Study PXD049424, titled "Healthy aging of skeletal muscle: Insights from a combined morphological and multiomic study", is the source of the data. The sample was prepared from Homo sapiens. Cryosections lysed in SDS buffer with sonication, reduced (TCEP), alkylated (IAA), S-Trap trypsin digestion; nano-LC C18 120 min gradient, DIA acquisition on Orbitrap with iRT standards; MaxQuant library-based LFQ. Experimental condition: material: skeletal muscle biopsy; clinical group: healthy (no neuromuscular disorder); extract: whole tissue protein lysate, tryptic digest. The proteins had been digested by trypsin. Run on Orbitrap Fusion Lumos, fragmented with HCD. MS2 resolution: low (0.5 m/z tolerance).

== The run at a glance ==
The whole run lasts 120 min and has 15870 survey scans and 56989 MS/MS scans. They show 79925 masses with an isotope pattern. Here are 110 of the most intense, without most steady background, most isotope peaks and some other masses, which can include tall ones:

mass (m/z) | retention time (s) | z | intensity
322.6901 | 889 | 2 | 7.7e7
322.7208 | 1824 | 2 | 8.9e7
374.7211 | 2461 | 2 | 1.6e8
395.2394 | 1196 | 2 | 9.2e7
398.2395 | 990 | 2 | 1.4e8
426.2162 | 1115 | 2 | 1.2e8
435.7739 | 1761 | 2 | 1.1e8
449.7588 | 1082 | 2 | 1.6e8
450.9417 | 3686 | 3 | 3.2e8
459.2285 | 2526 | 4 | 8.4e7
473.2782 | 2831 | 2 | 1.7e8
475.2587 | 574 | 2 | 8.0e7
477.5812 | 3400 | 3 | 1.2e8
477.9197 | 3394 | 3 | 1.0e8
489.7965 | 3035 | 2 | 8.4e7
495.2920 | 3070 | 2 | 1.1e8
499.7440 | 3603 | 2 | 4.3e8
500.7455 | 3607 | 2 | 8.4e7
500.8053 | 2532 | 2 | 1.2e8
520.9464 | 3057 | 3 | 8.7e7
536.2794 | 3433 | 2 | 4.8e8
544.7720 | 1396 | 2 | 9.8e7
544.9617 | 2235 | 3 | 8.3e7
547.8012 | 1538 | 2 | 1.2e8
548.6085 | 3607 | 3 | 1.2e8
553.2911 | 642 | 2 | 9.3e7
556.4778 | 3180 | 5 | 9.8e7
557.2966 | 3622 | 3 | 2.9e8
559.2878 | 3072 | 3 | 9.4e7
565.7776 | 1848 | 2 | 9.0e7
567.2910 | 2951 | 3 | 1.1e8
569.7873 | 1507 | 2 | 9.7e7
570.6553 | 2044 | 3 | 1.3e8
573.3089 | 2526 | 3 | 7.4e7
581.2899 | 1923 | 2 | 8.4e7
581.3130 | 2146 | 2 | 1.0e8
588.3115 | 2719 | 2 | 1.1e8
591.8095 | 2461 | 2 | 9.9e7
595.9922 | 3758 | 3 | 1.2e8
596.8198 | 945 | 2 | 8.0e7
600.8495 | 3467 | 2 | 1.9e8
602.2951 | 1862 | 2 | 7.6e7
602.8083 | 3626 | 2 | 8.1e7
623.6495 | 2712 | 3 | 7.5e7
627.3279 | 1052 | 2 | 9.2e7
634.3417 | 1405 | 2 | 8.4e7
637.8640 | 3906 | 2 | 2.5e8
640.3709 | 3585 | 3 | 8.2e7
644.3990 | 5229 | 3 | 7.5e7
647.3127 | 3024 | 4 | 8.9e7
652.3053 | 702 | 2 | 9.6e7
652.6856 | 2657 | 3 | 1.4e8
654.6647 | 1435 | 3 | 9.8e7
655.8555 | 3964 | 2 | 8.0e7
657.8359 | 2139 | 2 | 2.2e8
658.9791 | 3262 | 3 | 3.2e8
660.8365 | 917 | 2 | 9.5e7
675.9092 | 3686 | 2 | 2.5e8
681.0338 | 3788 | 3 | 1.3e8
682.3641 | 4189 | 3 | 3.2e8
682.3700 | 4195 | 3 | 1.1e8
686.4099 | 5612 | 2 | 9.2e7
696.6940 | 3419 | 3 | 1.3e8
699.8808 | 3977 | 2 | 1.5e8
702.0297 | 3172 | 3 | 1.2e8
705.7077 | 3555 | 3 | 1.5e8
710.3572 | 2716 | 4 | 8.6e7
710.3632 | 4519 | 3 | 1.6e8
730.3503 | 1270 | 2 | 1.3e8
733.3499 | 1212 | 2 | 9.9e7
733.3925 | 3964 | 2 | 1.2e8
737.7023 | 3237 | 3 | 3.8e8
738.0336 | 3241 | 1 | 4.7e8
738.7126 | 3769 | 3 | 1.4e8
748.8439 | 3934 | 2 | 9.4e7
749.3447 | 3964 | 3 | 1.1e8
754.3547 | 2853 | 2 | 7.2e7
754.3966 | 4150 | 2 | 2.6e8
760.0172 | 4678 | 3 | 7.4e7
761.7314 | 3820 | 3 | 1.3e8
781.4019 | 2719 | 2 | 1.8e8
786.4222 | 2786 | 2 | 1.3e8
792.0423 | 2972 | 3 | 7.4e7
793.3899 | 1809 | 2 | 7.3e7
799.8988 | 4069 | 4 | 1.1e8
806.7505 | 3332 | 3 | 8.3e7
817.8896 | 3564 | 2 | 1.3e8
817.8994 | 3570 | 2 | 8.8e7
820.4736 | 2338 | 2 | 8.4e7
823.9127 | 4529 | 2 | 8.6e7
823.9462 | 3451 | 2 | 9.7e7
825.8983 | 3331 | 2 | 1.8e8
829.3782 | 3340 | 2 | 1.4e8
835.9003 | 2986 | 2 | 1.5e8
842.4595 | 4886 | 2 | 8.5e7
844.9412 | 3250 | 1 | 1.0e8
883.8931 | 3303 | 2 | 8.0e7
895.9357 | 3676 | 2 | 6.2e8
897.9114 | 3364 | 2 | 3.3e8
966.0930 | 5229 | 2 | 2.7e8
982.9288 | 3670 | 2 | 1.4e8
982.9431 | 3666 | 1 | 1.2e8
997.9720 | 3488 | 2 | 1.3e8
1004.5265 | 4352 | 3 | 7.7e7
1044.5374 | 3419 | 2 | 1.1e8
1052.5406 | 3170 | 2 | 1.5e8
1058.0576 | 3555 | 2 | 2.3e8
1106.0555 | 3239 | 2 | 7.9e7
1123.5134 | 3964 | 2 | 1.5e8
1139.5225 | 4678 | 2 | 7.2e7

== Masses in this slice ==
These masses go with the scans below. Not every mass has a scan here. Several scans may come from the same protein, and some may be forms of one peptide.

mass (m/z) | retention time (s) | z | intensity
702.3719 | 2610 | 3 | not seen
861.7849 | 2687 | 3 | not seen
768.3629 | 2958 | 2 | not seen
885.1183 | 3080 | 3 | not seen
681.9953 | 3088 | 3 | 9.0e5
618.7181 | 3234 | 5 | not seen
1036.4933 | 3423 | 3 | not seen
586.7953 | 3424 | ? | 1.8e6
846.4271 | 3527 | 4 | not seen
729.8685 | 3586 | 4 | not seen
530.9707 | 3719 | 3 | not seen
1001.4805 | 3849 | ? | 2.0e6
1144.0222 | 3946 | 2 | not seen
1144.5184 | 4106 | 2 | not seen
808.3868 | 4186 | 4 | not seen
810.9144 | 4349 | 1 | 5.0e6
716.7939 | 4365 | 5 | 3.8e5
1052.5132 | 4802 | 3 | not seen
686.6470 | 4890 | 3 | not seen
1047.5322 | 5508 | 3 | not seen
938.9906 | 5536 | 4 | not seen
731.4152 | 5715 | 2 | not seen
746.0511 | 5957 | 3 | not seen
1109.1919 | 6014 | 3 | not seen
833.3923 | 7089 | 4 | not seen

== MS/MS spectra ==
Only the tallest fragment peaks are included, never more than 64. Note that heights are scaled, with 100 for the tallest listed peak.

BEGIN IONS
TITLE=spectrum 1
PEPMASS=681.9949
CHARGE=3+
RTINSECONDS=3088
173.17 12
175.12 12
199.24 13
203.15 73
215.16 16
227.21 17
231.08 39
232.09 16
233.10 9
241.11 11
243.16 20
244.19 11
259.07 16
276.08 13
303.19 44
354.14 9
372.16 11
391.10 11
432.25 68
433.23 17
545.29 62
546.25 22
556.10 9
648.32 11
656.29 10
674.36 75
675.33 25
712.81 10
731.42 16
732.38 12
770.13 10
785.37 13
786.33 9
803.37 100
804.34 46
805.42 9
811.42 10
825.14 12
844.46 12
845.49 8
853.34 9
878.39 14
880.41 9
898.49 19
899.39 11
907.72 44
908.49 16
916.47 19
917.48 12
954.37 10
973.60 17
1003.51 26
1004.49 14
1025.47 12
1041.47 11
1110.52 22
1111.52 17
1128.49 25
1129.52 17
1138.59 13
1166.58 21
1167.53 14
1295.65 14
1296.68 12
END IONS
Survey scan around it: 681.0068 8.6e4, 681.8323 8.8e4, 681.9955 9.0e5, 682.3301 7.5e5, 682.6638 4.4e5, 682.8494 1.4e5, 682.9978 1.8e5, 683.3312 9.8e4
Annotated peaks: {"y1": 175.12, "a2": 203.15, "b2": 231.08, "y2": 232.09, "y3": 303.19, "y4": 432.25, "y4 isotope": 433.23, "y5": 545.29, "y5 isotope": 546.25, "y11++": 648.32, "y6-H2O": 656.29, "y6": 674.36, "y6 isotope": 675.33, "y12++": 712.81, "b6-H2O": 731.42, "y13++": 770.13, "y7-H2O": 785.37, "y7": 803.37, "y7 isotope": 804.34, "b7": 878.39, "y15++": 907.72, "y8": 916.47, "y8 isotope": 917.48, "y9": 1003.51, "y9 isotope": 1004.49, "b8": 1041.47, "b9-H2O": 1110.52, "b9-H2O isotope": 1111.52, "b9": 1128.49, "b9 isotope": 1129.52, "y10": 1166.58, "y10 isotope": 1167.53, "y11": 1295.65, "y11 isotope": 1296.68}
Matches: {"VMFQDKEYSIEEIEAGR": "very strong, 99%"}

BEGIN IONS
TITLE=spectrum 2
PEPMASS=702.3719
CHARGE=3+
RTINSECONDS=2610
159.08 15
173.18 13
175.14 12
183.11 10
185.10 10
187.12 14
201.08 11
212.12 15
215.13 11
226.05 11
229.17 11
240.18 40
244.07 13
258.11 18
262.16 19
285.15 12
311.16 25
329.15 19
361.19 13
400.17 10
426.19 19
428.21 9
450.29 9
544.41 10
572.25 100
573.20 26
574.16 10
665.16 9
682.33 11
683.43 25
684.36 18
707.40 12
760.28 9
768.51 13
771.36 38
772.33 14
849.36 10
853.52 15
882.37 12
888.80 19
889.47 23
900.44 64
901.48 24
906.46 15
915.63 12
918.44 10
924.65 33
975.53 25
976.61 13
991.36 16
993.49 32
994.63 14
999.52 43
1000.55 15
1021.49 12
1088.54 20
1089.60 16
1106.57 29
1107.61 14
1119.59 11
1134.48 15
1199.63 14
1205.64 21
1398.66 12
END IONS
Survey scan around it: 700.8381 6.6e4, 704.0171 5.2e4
Annotated peaks: {"b3-H2O": 240.18, "y2-H2O": 244.07, "b3": 258.11, "y2": 262.16, "b4-H2O": 311.16, "b4": 329.15, "y3": 361.19, "b5": 400.17, "y5": 572.25, "y5 isotope": 573.20, "y6-H2O": 682.33, "b8": 707.40, "y14++": 768.51, "y7": 771.36, "y7 isotope": 772.33, "y16++": 853.52, "y8-H2O": 882.37, "y8": 900.44, "y8 isotope": 901.48, "b10": 906.46, "y18-H2O++": 915.63, "y18++": 924.65, "b11-H2O": 975.53, "b11-H2O isotope": 976.61, "b11": 993.49, "b11 isotope": 994.63, "y9": 999.52, "y9 isotope": 1000.55, "b12-H2O": 1088.54, "b12-H2O isotope": 1089.60, "b12": 1106.57, "b12 isotope": 1107.61, "y11": 1199.63, "b13": 1205.64, "y13": 1398.66}
Matches: {"GSLAAVAHAQSLVEAQPNVDK": "very strong, 99%"}

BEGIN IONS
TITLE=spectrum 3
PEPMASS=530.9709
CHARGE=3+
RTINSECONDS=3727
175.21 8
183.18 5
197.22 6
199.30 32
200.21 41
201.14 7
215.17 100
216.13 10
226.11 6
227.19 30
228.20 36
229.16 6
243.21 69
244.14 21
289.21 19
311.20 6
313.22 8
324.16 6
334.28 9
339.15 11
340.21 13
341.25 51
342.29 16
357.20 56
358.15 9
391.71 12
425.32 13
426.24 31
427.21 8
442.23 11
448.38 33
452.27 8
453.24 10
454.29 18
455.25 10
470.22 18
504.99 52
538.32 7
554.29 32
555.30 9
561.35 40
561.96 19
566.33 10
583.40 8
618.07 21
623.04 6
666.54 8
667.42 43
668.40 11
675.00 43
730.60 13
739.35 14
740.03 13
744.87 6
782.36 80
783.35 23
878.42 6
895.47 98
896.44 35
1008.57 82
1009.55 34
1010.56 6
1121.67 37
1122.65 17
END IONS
Annotated peaks: {"y1": 175.21, "a2": 215.17, "b2-NH3": 226.11, "b2": 243.21, "y2": 289.21, "y5++": 334.28, "b3-H2O": 339.15, "b3": 357.20, "b3 isotope": 358.15, "y6++": 391.71, "y3": 426.24, "y3 isotope": 427.21, "y7++": 448.38, "b4-H2O": 452.27, "b4-NH3": 453.24, "b4": 470.22, "y8++": 504.99, "y4": 554.29, "y4 isotope": 555.30, "y9++": 561.35, "b5-NH3": 566.33, "b5": 583.40, "y10++": 618.07, "y5": 667.42, "y5 isotope": 668.40, "y11++": 675.00, "y12-H2O++": 730.60, "y12++": 739.35, "y6": 782.36, "y6 isotope": 783.35, "y7-NH3": 878.42, "y7": 895.47, "y7 isotope": 896.44, "y8": 1008.57, "y8 isotope": 1009.55, "y9": 1121.67, "y9 isotope": 1122.65}
Matches: {"LENLLLLDLQHNR": "very strong, 99%"}

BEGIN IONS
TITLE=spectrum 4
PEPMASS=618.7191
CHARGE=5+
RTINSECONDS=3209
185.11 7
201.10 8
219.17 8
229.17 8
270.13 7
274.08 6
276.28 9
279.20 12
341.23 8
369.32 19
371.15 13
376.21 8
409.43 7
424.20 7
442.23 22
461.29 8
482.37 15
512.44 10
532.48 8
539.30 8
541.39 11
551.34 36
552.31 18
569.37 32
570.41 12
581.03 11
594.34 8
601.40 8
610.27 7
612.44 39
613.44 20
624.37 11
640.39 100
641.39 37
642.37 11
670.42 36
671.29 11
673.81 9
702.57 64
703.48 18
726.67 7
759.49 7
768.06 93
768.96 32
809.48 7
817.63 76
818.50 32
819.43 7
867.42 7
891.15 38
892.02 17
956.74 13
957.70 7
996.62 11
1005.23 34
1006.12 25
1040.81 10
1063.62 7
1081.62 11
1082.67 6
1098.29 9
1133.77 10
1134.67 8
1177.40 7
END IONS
Annotated peaks: {"b3++": 185.11, "a3": 341.23, "b3 or b7++": 369.32, "y4": 461.29, "b4": 482.37, "b11++ or a5": 541.39, "b5-H2O": 551.34, "b5": 569.37, "b5 isotope": 570.41, "y15+++": 594.34, "y10++": 624.37, "b6": 640.39, "b6 isotope": 641.39, "y17+++": 670.42, "y11++": 673.81, "y12++": 702.57, "y13++": 768.06, "y14++ or y22+++": 817.63, "y7": 867.42, "y15++": 891.15, "y16++": 956.74, "y8": 996.62, "y17++": 1005.23, "y18++": 1040.81, "b11-H2O": 1063.62, "b11": 1081.62, "b11 isotope": 1082.67, "y19++": 1098.29, "y20++ or y9": 1133.77, "y21++": 1177.40}
Matches: {"RVIISAPSADAPMFVMGVNHEKYDNSLK": "very strong, 99%"}

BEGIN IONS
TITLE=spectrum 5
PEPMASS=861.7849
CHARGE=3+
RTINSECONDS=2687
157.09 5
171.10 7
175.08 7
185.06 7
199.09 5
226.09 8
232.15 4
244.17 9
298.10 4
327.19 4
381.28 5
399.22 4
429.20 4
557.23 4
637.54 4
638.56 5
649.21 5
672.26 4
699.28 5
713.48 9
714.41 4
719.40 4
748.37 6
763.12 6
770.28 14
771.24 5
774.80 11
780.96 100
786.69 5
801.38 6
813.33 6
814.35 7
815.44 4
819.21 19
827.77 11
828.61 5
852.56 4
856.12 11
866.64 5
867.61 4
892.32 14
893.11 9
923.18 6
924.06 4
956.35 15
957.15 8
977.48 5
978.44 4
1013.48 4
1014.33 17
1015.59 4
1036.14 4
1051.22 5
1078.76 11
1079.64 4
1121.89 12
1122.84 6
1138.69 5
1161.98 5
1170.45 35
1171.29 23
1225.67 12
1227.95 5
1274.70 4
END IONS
Annotated peaks: {"y1": 175.08, "b2-H2O": 226.09, "b2": 244.17, "b5": 557.23, "b6": 672.26, "y7": 713.48, "y7 isotope": 714.41, "y14++": 770.28, "y21+++": 780.96, "b14++": 801.38, "y15-H2O++ or y22+++": 819.21, "y15++": 827.77, "y8-NH3": 852.56, "precursor-H2O+++": 856.12, "y16++": 892.32, "y17++": 956.35, "y18++": 1014.33, "y19++ or y10-NH3": 1078.76, "y20++": 1121.89, "y21++": 1170.45}
Matches: {"KDPSEDKEDIESN(deam)LLRPTGVALR": "weak, 55%", "KDPSEDKEDIESNLLRPTGVALR with an M+1 precursor": "very weak, 25%"}

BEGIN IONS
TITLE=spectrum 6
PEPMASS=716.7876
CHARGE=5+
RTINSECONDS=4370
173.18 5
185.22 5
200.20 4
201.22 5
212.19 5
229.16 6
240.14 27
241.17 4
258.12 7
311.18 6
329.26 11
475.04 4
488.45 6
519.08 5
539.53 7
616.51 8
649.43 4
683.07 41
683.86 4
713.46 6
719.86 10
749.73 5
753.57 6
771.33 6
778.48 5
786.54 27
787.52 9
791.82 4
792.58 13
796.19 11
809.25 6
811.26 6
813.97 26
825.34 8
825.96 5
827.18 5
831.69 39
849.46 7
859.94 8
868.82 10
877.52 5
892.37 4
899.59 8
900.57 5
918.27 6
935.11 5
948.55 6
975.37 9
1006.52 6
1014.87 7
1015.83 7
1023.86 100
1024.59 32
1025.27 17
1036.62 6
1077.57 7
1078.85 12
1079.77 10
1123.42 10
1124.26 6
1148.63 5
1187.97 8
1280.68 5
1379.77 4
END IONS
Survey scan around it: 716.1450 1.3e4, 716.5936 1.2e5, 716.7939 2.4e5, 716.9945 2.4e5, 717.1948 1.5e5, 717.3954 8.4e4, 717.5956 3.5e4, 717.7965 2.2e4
Annotated peaks: {"b3-H2O": 240.14, "b3": 258.12, "b4-H2O": 311.18, "b4": 329.26, "y4": 488.45, "y5": 616.51, "y18+++": 683.07, "y19-H2O+++": 719.86, "b9": 778.48, "y7": 786.54, "y7 isotope": 787.52, "y21+++": 792.58, "y15++": 868.82, "y8": 899.59, "y8 isotope": 900.57, "y18++": 1023.86, "y9": 1036.62, "y20++": 1123.42, "y11": 1280.68, "y12": 1379.77}
Matches: {"GSLAAVAHAQSLVEAQPN(deam)VDKLVEDHLAVQSLIR": "weak, 60%", "GSLAAVAHAQSLVEAQ(deam)PNVDKLVEDHLAVQSLIR": "very weak, 20%", "GSLAAVAHAQ(deam)SLVEAQPNVDKLVEDHLAVQSLIR": "very weak, 10%"}
Localization is not certain.

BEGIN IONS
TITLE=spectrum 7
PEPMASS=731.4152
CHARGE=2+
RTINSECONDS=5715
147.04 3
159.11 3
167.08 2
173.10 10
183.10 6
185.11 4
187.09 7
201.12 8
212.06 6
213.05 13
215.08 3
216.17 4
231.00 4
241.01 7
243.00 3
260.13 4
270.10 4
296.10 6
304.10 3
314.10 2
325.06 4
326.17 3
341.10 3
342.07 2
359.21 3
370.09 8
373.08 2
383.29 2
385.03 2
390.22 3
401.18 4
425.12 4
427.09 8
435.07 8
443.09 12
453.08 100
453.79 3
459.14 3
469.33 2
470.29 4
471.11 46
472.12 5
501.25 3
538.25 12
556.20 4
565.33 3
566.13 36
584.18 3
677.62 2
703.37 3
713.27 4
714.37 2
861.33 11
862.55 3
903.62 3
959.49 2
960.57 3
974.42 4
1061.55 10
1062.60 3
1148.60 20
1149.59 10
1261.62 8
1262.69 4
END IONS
Annotated peaks: {"y1": 147.04, "a2": 173.10, "b2-H2O": 183.10, "b2": 201.12, "y2-NH3": 243.00, "y2": 260.13, "b3-H2O": 296.10, "b3": 314.10, "y3-H2O": 341.10, "y3": 359.21, "a4": 373.08, "b4-H2O": 383.29, "b4": 401.18, "b5-H2O": 470.29, "y6-NH3": 713.27, "b8 or y7": 861.33, "y8": 974.42, "y9": 1061.55, "y9 isotope": 1062.60, "y10": 1148.60, "y10 isotope": 1149.59, "y11": 1261.62, "y11 isotope": 1262.69}
Matches: {"VTLSSLMEELVLK": "very strong, 99%"}

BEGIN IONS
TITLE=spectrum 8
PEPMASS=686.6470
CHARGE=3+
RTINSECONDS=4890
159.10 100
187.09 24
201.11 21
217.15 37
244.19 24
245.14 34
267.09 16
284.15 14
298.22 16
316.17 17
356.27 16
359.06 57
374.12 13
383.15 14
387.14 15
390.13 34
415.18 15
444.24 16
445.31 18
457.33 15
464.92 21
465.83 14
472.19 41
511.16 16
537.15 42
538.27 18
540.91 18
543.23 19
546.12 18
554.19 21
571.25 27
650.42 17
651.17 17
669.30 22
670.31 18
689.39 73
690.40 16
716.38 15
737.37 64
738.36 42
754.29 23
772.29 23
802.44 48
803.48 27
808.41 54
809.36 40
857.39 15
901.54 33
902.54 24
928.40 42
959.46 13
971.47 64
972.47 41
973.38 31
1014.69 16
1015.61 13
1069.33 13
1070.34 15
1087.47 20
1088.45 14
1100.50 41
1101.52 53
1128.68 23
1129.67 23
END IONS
Annotated peaks: {"imm. W": 159.10, "y2-NH3": 316.17, "b4-NH3": 383.15, "y3": 390.13, "b5-H2O": 511.16, "y4": 537.15, "y4 isotope": 538.27, "y5": 650.42, "y6": 737.37, "b8-H2O": 754.29, "b8": 772.29, "y7": 808.41, "y8": 971.47, "y8 isotope": 972.47, "b10": 1087.47, "b10 isotope": 1088.45, "y9": 1100.50}
Matches: {"QAEAEGEGWEYASLFGWK": "strong, 90%"}

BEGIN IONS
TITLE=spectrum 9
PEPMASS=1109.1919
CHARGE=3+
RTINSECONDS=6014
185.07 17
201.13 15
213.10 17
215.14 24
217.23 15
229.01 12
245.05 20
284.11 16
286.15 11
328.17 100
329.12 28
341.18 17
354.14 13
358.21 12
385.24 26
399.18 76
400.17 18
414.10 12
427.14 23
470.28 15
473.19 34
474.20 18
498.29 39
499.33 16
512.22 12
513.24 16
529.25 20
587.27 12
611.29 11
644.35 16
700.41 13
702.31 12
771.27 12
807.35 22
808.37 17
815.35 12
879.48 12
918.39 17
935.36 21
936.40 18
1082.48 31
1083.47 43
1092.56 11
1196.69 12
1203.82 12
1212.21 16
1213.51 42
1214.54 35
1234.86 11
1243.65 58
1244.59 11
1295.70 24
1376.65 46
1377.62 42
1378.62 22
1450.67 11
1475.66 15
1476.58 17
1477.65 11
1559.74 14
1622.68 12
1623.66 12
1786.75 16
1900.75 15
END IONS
Annotated peaks: {"b2": 215.14, "b3": 328.17, "y3": 341.18, "b4": 427.14, "a5": 470.28, "b5": 498.29, "b5 isotope": 499.33, "y5-NH3": 512.22, "y5": 529.25, "b6": 611.29, "y6": 644.35, "y7": 807.35, "y8-H2O": 918.39, "y8": 936.40, "y9": 1083.47, "y10": 1214.54, "y20++": 1243.65, "b12-NH3": 1295.70, "y11": 1377.62, "y11 isotope": 1378.62, "y12": 1476.58, "y12 isotope": 1477.65, "y13": 1623.66, "y14": 1786.75, "y15": 1900.75}
Matches: {"VDIVAINDPFIDLNYM(ox)VYMFQ(deam)YDSTHGK": "weak, 55%", "VDIVAINDPFIDLN(deam)YM(ox)VYMFQYDSTHGK": "very weak, 20%", "VDIVAINDPFIDLNYM(ox)VYMFQYDSTHGK with an M+1 precursor": "very weak, 10%"}

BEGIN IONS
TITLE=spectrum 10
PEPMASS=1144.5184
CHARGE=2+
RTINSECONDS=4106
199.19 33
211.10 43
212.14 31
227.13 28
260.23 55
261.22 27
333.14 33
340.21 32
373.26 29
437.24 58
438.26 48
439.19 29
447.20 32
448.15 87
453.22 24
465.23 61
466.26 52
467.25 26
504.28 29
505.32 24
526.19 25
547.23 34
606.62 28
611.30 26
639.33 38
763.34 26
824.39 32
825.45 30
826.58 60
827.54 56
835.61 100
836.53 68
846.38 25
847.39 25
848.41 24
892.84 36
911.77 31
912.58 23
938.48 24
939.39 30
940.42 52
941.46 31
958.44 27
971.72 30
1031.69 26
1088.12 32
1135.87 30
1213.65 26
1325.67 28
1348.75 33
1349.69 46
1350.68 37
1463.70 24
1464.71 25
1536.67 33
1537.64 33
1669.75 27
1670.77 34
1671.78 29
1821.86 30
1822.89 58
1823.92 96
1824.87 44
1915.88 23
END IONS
Annotated peaks: {"b2": 211.10, "y3": 333.14, "y4": 448.15, "b5": 453.22, "y5": 547.23, "a6": 611.30, "b6": 639.33, "y7": 763.34, "y19++": 1088.12, "y13": 1536.67, "y13 isotope": 1537.64}
Matches: {"LPGGQWIYMSDNYTDVN(deam)GEK": "strong, 85%"}

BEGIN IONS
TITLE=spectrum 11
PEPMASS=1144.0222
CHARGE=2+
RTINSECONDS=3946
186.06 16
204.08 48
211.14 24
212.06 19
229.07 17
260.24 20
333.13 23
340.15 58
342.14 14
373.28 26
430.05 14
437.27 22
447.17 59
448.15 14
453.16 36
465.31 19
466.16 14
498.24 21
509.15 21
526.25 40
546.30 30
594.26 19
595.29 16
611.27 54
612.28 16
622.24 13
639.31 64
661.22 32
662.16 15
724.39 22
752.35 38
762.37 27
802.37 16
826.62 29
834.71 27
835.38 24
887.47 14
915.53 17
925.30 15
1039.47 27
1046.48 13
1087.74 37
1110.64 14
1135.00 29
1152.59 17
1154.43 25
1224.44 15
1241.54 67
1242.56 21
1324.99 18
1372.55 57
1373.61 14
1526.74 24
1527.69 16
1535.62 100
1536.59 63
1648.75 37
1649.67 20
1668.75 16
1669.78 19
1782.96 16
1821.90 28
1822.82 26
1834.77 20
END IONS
Relative to scan 10, the neutral mass is about 0.99 Da lighter. Shared peaks include scan 10's b2, b5, b6, y3 and y19++.
Annotated peaks: {"b2": 211.14, "y3": 333.13, "y4": 447.17, "y4 isotope": 448.15, "b5": 453.16, "y5": 546.30, "a6": 611.27, "b6-NH3": 622.24, "b6": 639.31, "y6": 661.22, "y6 isotope": 662.16, "a7": 724.39, "b7": 752.35, "y7": 762.37, "a8": 887.47, "b8": 915.53, "y8": 925.30, "y9": 1039.47, "b9": 1046.48, "y19++": 1087.74, "precursor-H2O++": 1135.00, "y10": 1154.43, "y11-NH3": 1224.44, "y11": 1241.54, "y11 isotope": 1242.56, "y12": 1372.55, "y12 isotope": 1373.61, "y13": 1535.62, "y13 isotope": 1536.59, "y14": 1648.75, "y14 isotope": 1649.67, "y15": 1834.77}
Matches: {"LPGGQWIYMSDNYTDVNGEK": "very strong, 98%"}

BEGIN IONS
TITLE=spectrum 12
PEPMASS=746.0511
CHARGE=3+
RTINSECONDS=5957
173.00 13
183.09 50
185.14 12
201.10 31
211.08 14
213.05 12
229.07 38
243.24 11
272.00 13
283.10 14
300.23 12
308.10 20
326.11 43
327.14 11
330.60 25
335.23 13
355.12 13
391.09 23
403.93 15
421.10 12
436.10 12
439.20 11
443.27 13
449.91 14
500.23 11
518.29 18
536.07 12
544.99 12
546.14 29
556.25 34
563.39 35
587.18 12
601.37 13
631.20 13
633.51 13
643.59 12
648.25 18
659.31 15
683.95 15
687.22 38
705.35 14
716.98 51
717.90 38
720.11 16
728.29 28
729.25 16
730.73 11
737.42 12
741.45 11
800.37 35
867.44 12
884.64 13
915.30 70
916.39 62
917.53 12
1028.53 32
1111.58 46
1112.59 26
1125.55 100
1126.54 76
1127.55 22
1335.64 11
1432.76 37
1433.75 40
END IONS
Annotated peaks: {"a2": 201.10, "b2-H2O": 211.08, "y3++": 213.05, "b2": 229.07, "b9++": 500.23, "b5-NH3": 546.14, "y4": 556.25, "y9++": 563.39, "b6-NH3 or y11-H2O++": 659.31, "y5": 687.22, "y12++": 716.98, "y6": 800.37, "y7": 915.30, "y8": 1028.53, "b10": 1111.58, "b10 isotope": 1112.59, "y9": 1125.55, "y9 isotope": 1126.54, "y11": 1335.64, "y12": 1432.76, "y12 isotope": 1433.75}
Matches: {"LDGNYLKPPIPLDLMMCFR": "very strong, 99%"}

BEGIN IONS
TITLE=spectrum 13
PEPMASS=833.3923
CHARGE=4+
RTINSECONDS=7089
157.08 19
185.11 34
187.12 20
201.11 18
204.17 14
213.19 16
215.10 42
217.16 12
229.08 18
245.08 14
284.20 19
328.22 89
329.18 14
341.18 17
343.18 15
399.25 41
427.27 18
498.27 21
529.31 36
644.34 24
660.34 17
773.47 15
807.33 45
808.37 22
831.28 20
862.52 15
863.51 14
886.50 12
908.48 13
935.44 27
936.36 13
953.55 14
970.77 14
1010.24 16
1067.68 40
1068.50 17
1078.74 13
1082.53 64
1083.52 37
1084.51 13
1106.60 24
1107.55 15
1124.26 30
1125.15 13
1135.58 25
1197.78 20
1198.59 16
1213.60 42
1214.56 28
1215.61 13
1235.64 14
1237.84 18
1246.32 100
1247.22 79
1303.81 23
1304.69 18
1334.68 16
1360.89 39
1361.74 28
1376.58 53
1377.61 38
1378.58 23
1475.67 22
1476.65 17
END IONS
Annotated peaks: {"a2 or y2-NH3": 187.12, "y2": 204.17, "b2": 215.10, "b3": 328.22, "y3": 341.18, "a4": 399.25, "b4": 427.27, "b5": 498.27, "y5": 529.31, "y6": 644.34, "y7": 807.33, "y7 isotope": 808.37, "y20+++": 831.28, "y8": 935.44, "y8 isotope": 936.36, "y17++": 1067.68, "y9": 1082.53, "y9 isotope": 1083.52, "y18++": 1124.26, "y19++ or b11": 1197.78, "y10": 1213.60, "y10 isotope": 1214.56, "y20++": 1246.32, "y21++": 1303.81, "b12": 1334.68, "y22++": 1360.89, "y11": 1376.58, "y11 isotope": 1377.61, "y12": 1475.67, "y12 isotope": 1476.65}
Matches: {"VDIVAINDPFIDLNYMVYMFQYDSTHGK with a sodium ion in place of a proton (+21.982 Da); the site is not settled": "strong, 90%"}

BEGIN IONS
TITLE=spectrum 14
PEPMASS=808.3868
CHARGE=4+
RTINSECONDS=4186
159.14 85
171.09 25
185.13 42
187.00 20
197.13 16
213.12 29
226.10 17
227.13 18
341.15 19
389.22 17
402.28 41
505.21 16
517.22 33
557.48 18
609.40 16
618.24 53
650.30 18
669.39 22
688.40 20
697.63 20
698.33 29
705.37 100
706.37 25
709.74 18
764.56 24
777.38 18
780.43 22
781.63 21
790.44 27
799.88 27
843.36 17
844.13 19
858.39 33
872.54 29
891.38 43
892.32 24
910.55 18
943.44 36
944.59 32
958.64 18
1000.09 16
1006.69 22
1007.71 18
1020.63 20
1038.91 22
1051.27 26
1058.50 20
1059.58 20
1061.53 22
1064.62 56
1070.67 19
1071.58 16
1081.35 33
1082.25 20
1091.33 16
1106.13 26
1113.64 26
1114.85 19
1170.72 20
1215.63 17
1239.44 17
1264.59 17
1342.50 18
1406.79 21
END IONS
Annotated peaks: {"imm. W": 159.14, "a2": 185.13, "b2": 213.12, "y3": 402.28, "y4": 517.22, "y5": 618.24, "b6-H2O": 650.30, "b12++": 669.39, "y6": 705.37, "y6 isotope": 706.37, "y12++": 790.44, "y7": 891.38, "y7 isotope": 892.32, "b15-H2O++ or b8": 910.55, "y17++": 1081.35, "b18++": 1106.13, "b19++": 1170.72, "y10": 1264.59}
Matches: {"VLPKDDIEC(cam)PLGWKWEDEEWSTDLNR": "very strong, 99%"}

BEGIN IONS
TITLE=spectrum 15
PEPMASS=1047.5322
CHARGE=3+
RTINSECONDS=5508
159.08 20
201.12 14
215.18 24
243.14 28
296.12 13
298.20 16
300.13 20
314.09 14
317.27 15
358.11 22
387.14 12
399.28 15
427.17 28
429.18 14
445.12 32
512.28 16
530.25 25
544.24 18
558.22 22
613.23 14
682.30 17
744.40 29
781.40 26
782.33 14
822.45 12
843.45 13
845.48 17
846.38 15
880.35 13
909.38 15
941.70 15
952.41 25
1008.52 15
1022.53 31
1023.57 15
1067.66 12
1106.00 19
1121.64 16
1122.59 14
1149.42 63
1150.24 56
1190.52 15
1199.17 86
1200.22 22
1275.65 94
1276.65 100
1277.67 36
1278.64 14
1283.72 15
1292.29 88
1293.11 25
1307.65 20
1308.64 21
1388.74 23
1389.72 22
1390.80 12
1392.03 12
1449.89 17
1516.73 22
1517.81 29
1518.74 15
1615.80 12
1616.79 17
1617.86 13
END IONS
Annotated peaks: {"imm. W": 159.08, "a2": 215.18, "b2": 243.14, "y3-NH3": 300.13, "y3": 317.27, "b3": 358.11, "b4-H2O": 427.17, "b4": 445.12, "a5": 530.25, "y5": 544.24, "b5": 558.22, "y7": 744.40, "b7": 843.45, "y8": 845.48, "y17++": 941.70, "y20++": 1106.00, "y21++": 1149.42, "b21++ or y22++": 1199.17, "y12": 1275.65, "y23++": 1292.29, "y13": 1388.74, "y13 isotope": 1389.72, "y26++": 1449.89, "y14": 1516.73, "y15": 1615.80}
Matches: {"LEDSLWVSLTDQ(deam)HVQLPMAMTAENLAVK": "weak, 60%", "LEDSLWVSLTDQHVQ(deam)LPMAMTAENLAVK": "very weak, 20%", "LEDSLWVSLTDQHVQLPMAMTAENLAVK with an M+1 precursor": "very weak, 5%"}

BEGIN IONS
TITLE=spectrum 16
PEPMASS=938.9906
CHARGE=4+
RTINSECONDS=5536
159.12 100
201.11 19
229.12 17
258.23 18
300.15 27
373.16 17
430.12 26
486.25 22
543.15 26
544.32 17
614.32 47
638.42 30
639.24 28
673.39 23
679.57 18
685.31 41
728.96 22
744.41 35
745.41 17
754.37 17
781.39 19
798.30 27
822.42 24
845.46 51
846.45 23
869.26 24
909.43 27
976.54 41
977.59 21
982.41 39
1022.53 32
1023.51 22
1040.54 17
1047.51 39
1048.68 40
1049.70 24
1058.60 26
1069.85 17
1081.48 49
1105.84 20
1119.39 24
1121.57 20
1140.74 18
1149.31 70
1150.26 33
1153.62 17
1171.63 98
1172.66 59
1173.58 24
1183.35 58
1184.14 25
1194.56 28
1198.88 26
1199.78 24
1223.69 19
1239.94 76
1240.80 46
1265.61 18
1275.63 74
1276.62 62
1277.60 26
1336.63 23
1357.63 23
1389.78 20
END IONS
Annotated peaks: {"imm. W": 159.12, "y2-NH3": 229.12, "b3": 258.23, "y3-NH3": 300.15, "b4": 373.16, "b5": 486.25, "y5": 544.32, "b6": 614.32, "y12++": 638.42, "y6": 673.39, "b12++": 679.57, "b13++": 728.96, "y7": 744.41, "y7 isotope": 745.41, "y8": 845.46, "y8 isotope": 846.45, "y9": 976.54, "y9 isotope": 977.59, "y10": 1047.51, "b10": 1058.60, "b19++": 1069.85, "y20++": 1105.84, "b20++": 1119.39, "y21++": 1149.31, "b11-H2O": 1153.62, "b11": 1171.63, "b11 isotope": 1172.66, "b21++": 1183.35, "y22++": 1198.88, "b22++": 1239.94, "y12": 1275.63, "y12 isotope": 1276.62, "b12": 1357.63}
Matches: {"LGSDIKLEDSLWVSLTDQHVQLPMAMTAENLAVK": "very strong, 99%"}

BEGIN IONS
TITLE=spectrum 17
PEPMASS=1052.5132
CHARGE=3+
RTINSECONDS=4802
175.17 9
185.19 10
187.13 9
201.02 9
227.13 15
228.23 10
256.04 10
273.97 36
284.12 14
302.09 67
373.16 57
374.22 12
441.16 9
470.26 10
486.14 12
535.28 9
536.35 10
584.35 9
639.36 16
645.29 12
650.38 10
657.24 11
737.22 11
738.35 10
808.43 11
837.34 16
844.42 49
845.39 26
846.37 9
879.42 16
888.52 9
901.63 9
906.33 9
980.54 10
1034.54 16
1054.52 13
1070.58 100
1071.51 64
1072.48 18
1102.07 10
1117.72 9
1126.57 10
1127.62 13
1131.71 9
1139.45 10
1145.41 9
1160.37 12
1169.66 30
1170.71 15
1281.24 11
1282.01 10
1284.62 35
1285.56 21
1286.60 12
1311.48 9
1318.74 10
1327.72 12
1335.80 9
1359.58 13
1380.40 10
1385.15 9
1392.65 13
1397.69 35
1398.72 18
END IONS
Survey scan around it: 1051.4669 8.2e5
Annotated peaks: {"a2": 273.97, "b2-H2O": 284.12, "b2": 302.09, "b3": 373.16, "b3 isotope": 374.22, "y4": 470.26, "b4": 486.14, "y5": 584.35, "b6-H2O": 639.36, "b6": 657.24, "y7": 844.42, "y7 isotope": 845.39, "b10-H2O": 1054.52, "y9": 1070.58, "y9 isotope": 1071.51, "y10": 1169.66, "y10 isotope": 1170.71, "y11": 1284.62, "y11 isotope": 1285.56, "y24++": 1335.80, "y25++": 1392.65, "y12": 1397.69, "y12 isotope": 1398.72}
Matches: {"DWALNGNTLSLDEETVIDVPEPYNHVSK": "strong, 90%"}

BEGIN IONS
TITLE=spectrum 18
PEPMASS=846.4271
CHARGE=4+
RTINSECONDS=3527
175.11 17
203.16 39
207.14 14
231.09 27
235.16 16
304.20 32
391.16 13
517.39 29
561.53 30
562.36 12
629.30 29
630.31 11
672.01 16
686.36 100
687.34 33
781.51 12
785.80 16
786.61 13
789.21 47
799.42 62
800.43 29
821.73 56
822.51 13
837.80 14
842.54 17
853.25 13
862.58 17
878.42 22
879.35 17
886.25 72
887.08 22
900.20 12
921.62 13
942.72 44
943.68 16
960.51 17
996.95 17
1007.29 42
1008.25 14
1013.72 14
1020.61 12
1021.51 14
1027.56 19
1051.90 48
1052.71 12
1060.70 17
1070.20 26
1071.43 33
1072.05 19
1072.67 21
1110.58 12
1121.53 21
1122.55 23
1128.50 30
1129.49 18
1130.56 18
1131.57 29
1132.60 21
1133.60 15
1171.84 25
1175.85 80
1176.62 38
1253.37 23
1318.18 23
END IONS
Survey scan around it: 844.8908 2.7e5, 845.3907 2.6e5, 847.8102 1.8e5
Relative to scan 1, this peptide measures about 1338.72 Da heavier. The peaks in common include scan 1's b2, b7, b9 and y1.
Annotated peaks: {"y1": 175.11, "a2": 203.16, "b2": 231.09, "y2": 304.20, "y9++": 517.39, "y5": 629.30, "y5 isotope": 630.31, "y18+++": 672.01, "y6": 686.36, "y6 isotope": 687.34, "y21+++ or y7-H2O": 781.51, "y14++": 785.80, "y7": 799.42, "y7 isotope": 800.43, "y15++": 821.73, "b7": 878.42, "y16++": 886.25, "y24+++": 921.62, "y17++": 942.72, "y18++": 1007.29, "b17++": 1013.72, "y27+++": 1051.90, "b18++": 1070.20, "y19++": 1071.43, "b9": 1128.50, "b9 isotope": 1129.49, "y10-NH3": 1130.56, "y21++": 1171.84, "b20++": 1175.85, "y22++": 1253.37}
Matches: {"VMFQDKEYSIEEIEAGRIPNPHLGPVEER": "very strong, 99%"}

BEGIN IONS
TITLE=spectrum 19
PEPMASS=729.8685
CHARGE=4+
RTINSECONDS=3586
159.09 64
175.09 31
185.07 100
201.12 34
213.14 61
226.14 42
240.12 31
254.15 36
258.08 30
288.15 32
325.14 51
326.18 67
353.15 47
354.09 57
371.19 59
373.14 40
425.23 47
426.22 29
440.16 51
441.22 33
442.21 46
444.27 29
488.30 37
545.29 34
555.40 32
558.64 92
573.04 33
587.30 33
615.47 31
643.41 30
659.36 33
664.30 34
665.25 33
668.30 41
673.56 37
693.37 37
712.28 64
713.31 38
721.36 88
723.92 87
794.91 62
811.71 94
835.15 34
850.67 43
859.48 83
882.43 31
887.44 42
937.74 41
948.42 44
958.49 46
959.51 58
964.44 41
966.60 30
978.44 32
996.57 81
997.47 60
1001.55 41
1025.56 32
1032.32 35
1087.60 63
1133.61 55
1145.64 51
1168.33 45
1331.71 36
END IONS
Annotated peaks: none made
Matches: no peptide assigned

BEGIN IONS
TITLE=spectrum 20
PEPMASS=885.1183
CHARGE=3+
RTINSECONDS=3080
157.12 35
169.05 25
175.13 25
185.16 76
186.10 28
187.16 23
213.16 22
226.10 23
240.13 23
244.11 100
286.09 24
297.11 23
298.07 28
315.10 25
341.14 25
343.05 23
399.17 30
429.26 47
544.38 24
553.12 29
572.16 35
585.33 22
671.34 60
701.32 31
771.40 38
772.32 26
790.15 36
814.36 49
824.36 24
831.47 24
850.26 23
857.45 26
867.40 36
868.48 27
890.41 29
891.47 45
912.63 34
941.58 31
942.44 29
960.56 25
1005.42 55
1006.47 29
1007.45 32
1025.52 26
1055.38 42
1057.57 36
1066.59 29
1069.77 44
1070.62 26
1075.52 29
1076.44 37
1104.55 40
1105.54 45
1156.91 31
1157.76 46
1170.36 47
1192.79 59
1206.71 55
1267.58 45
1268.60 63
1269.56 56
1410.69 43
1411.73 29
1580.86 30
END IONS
Annotated peaks: {"a2 or y1-H2O": 157.12, "y1": 175.13, "b2": 185.16, "y2-H2O": 286.09, "b3-H2O": 298.07, "b4-H2O": 399.17, "y9++": 553.12, "b7": 701.32, "y13++": 790.15, "b15++": 824.36, "y7": 890.41, "y8": 1005.42, "y8 isotope": 1006.47, "b10-NH3": 1057.57, "y9": 1104.55, "y10": 1267.58}
Matches: {"ALMTVGKEPFPTIYVDSQKENER with an M+1 precursor": "moderate, 75%", "ALMTVGKEPFPTIYVDSQ(deam)KENER": "very weak, 5%", "ALMTVGKEPFPTIYVDSQKEN(deam)ER": "very weak, 5%"}

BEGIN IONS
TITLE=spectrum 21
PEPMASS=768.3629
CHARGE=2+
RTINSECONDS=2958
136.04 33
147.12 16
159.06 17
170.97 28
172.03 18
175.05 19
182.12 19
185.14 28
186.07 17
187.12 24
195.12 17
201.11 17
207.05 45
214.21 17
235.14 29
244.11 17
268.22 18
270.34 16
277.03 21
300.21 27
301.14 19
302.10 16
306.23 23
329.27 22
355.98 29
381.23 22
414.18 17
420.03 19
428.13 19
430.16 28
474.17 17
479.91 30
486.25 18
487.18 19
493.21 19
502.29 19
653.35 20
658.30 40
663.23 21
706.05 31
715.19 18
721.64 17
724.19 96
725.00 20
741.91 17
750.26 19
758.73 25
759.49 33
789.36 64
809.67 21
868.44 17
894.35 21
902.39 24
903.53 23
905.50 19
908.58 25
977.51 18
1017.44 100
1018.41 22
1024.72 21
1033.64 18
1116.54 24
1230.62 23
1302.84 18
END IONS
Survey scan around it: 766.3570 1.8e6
Annotated peaks: {"y1": 175.05, "a2": 207.05, "b2": 235.14, "b3": 306.23, "b5-NH3": 502.29, "y5": 658.30, "precursor-H2O++": 759.49, "y6": 789.36, "y7": 902.39, "y8": 1017.44, "y8 isotope": 1018.41, "y9": 1116.54, "y10": 1230.62}
Matches: {"SFANVDIMPQEER": "very strong, 99%"}

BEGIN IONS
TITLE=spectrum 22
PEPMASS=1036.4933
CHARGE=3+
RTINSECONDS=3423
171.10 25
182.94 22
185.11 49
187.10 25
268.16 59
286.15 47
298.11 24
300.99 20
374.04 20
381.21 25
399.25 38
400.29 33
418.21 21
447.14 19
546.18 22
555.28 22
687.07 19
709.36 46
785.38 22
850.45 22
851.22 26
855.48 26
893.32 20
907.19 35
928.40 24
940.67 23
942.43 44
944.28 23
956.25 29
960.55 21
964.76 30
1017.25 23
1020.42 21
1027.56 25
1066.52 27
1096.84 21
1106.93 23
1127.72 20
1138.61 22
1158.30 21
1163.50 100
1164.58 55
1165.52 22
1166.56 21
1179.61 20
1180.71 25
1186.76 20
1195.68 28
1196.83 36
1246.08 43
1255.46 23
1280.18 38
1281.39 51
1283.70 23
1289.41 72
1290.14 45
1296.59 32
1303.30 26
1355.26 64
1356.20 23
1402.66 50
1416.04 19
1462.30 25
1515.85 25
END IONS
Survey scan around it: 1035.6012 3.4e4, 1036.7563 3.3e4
Annotated peaks: {"b2": 185.11, "b3-H2O": 268.16, "b3": 286.15, "b4-H2O": 381.21, "b4": 399.25, "y4": 546.18, "y5": 709.36, "b15++": 850.45, "b16++": 907.19, "y18++": 1066.52, "b20++": 1106.93, "y20-H2O++": 1186.76, "y20++": 1195.68, "y21++": 1246.08, "b23++": 1281.39, "y22++": 1289.41, "y23++": 1355.26, "y25++": 1462.30}
Matches: {"LATLMSTEEGRPHFELMPGN(deam)SVYHFDK": "strong, 85%"}

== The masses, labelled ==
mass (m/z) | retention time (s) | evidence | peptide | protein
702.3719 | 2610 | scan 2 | GSLAAVAHAQSLVEAQPNVDK | OGDH
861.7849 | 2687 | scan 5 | KDPSEDKEDIESN(deam)LLRPTGVALR (uncertain) | DYSF, if the peptide is right
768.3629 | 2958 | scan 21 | SFANVDIMPQEER | TTN
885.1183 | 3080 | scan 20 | ALMTVGKEPFPTIYVDSQKENER with an M+1 precursor (modification uncertain) | NARS1
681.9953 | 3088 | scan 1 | VMFQDKEYSIEEIEAGR | DYSF
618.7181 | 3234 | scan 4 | RVIISAPSADAPMFVMGVNHEKYDNSLK | GAPDH
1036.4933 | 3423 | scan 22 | LATLMSTEEGRPHFELMPGN(deam)SVYHFDK | SETD7
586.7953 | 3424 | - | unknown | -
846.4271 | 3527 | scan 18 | VMFQDKEYSIEEIEAGRIPNPHLGPVEER | DYSF
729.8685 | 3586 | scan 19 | unknown | -
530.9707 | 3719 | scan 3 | LENLLLLDLQHNR | PRELP
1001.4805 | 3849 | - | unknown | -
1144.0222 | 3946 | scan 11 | LPGGQWIYMSDNYTDVNGEK | DYSF
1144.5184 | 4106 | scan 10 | LPGGQWIYMSDNYTDVN(deam)GEK | DYSF
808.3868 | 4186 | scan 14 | VLPKDDIEC(cam)PLGWKWEDEEWSTDLNR | DYSF
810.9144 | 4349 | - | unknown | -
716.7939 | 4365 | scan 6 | GSLAAVAHAQSLVEAQPN(deam)VDKLVEDHLAVQSLIR (site uncertain) | OGDH
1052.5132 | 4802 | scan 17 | DWALNGNTLSLDEETVIDVPEPYNHVSK | SETD7
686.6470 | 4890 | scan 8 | QAEAEGEGWEYASLFGWK | DYSF
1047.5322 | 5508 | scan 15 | LEDSLWVSLTDQ(deam)HVQLPMAMTAENLAVK (modification uncertain) | ACAA2
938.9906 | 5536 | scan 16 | LGSDIKLEDSLWVSLTDQHVQLPMAMTAENLAVK | ACAA2
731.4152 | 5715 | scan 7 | VTLSSLMEELVLK | TTN
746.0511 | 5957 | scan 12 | LDGNYLKPPIPLDLMMCFR | PRELP
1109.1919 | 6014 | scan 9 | VDIVAINDPFIDLNYM(ox)VYMFQ(deam)YDSTHGK (modification uncertain) | GAPDH
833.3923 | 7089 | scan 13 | VDIVAINDPFIDLNYMVYMFQYDSTHGK, carrying a sodium ion in place of a proton (+21.982 Da) at an undetermined site | GAPDH

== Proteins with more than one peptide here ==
- Scans 1, 8, 10, 11, 14 and 18: 5 peptides of Dysferlin (DYSF, O75923). These scans cover residues 960-1005, 1061-1078 and 1721-1749 of its 2080 residues. Scan 5 may belong here too.
- Scans 2 and 6: 2 peptides of 2-oxoglutarate dehydrogenase complex component E1 (OGDH, Q02218). These scans cover residues 102-135 of its 1023 residues.
- Scans 3 and 12: 2 peptides of Prolargin (PRELP, P51888). These scans cover residues 194-206 and 357-375 of its 382 residues.
- Scans 4, 9 and 13: 2 peptides of Glyceraldehyde-3-phosphate dehydrogenase (GAPDH, P04406). These scans cover residues 28-55 and 118-145 of its 335 residues.
- Scans 7 and 21: 2 peptides of Isoform 6 of Titin (TTN, Q8WZ42-6). These scans cover residues 5266-5278 and 5485-5497 of its 5604 residues.
- Scans 15 and 16: 2 peptides of 3-ketoacyl-CoA thiolase, mitochondrial (ACAA2, P42765). These scans cover residues 138-171 of its 397 residues.
- Scans 17 and 22: 2 peptides of Histone-lysine N-methyltransferase SETD7 (SETD7, Q8WTS6). These scans cover residues 169-195 and 259-286 of its 366 residues.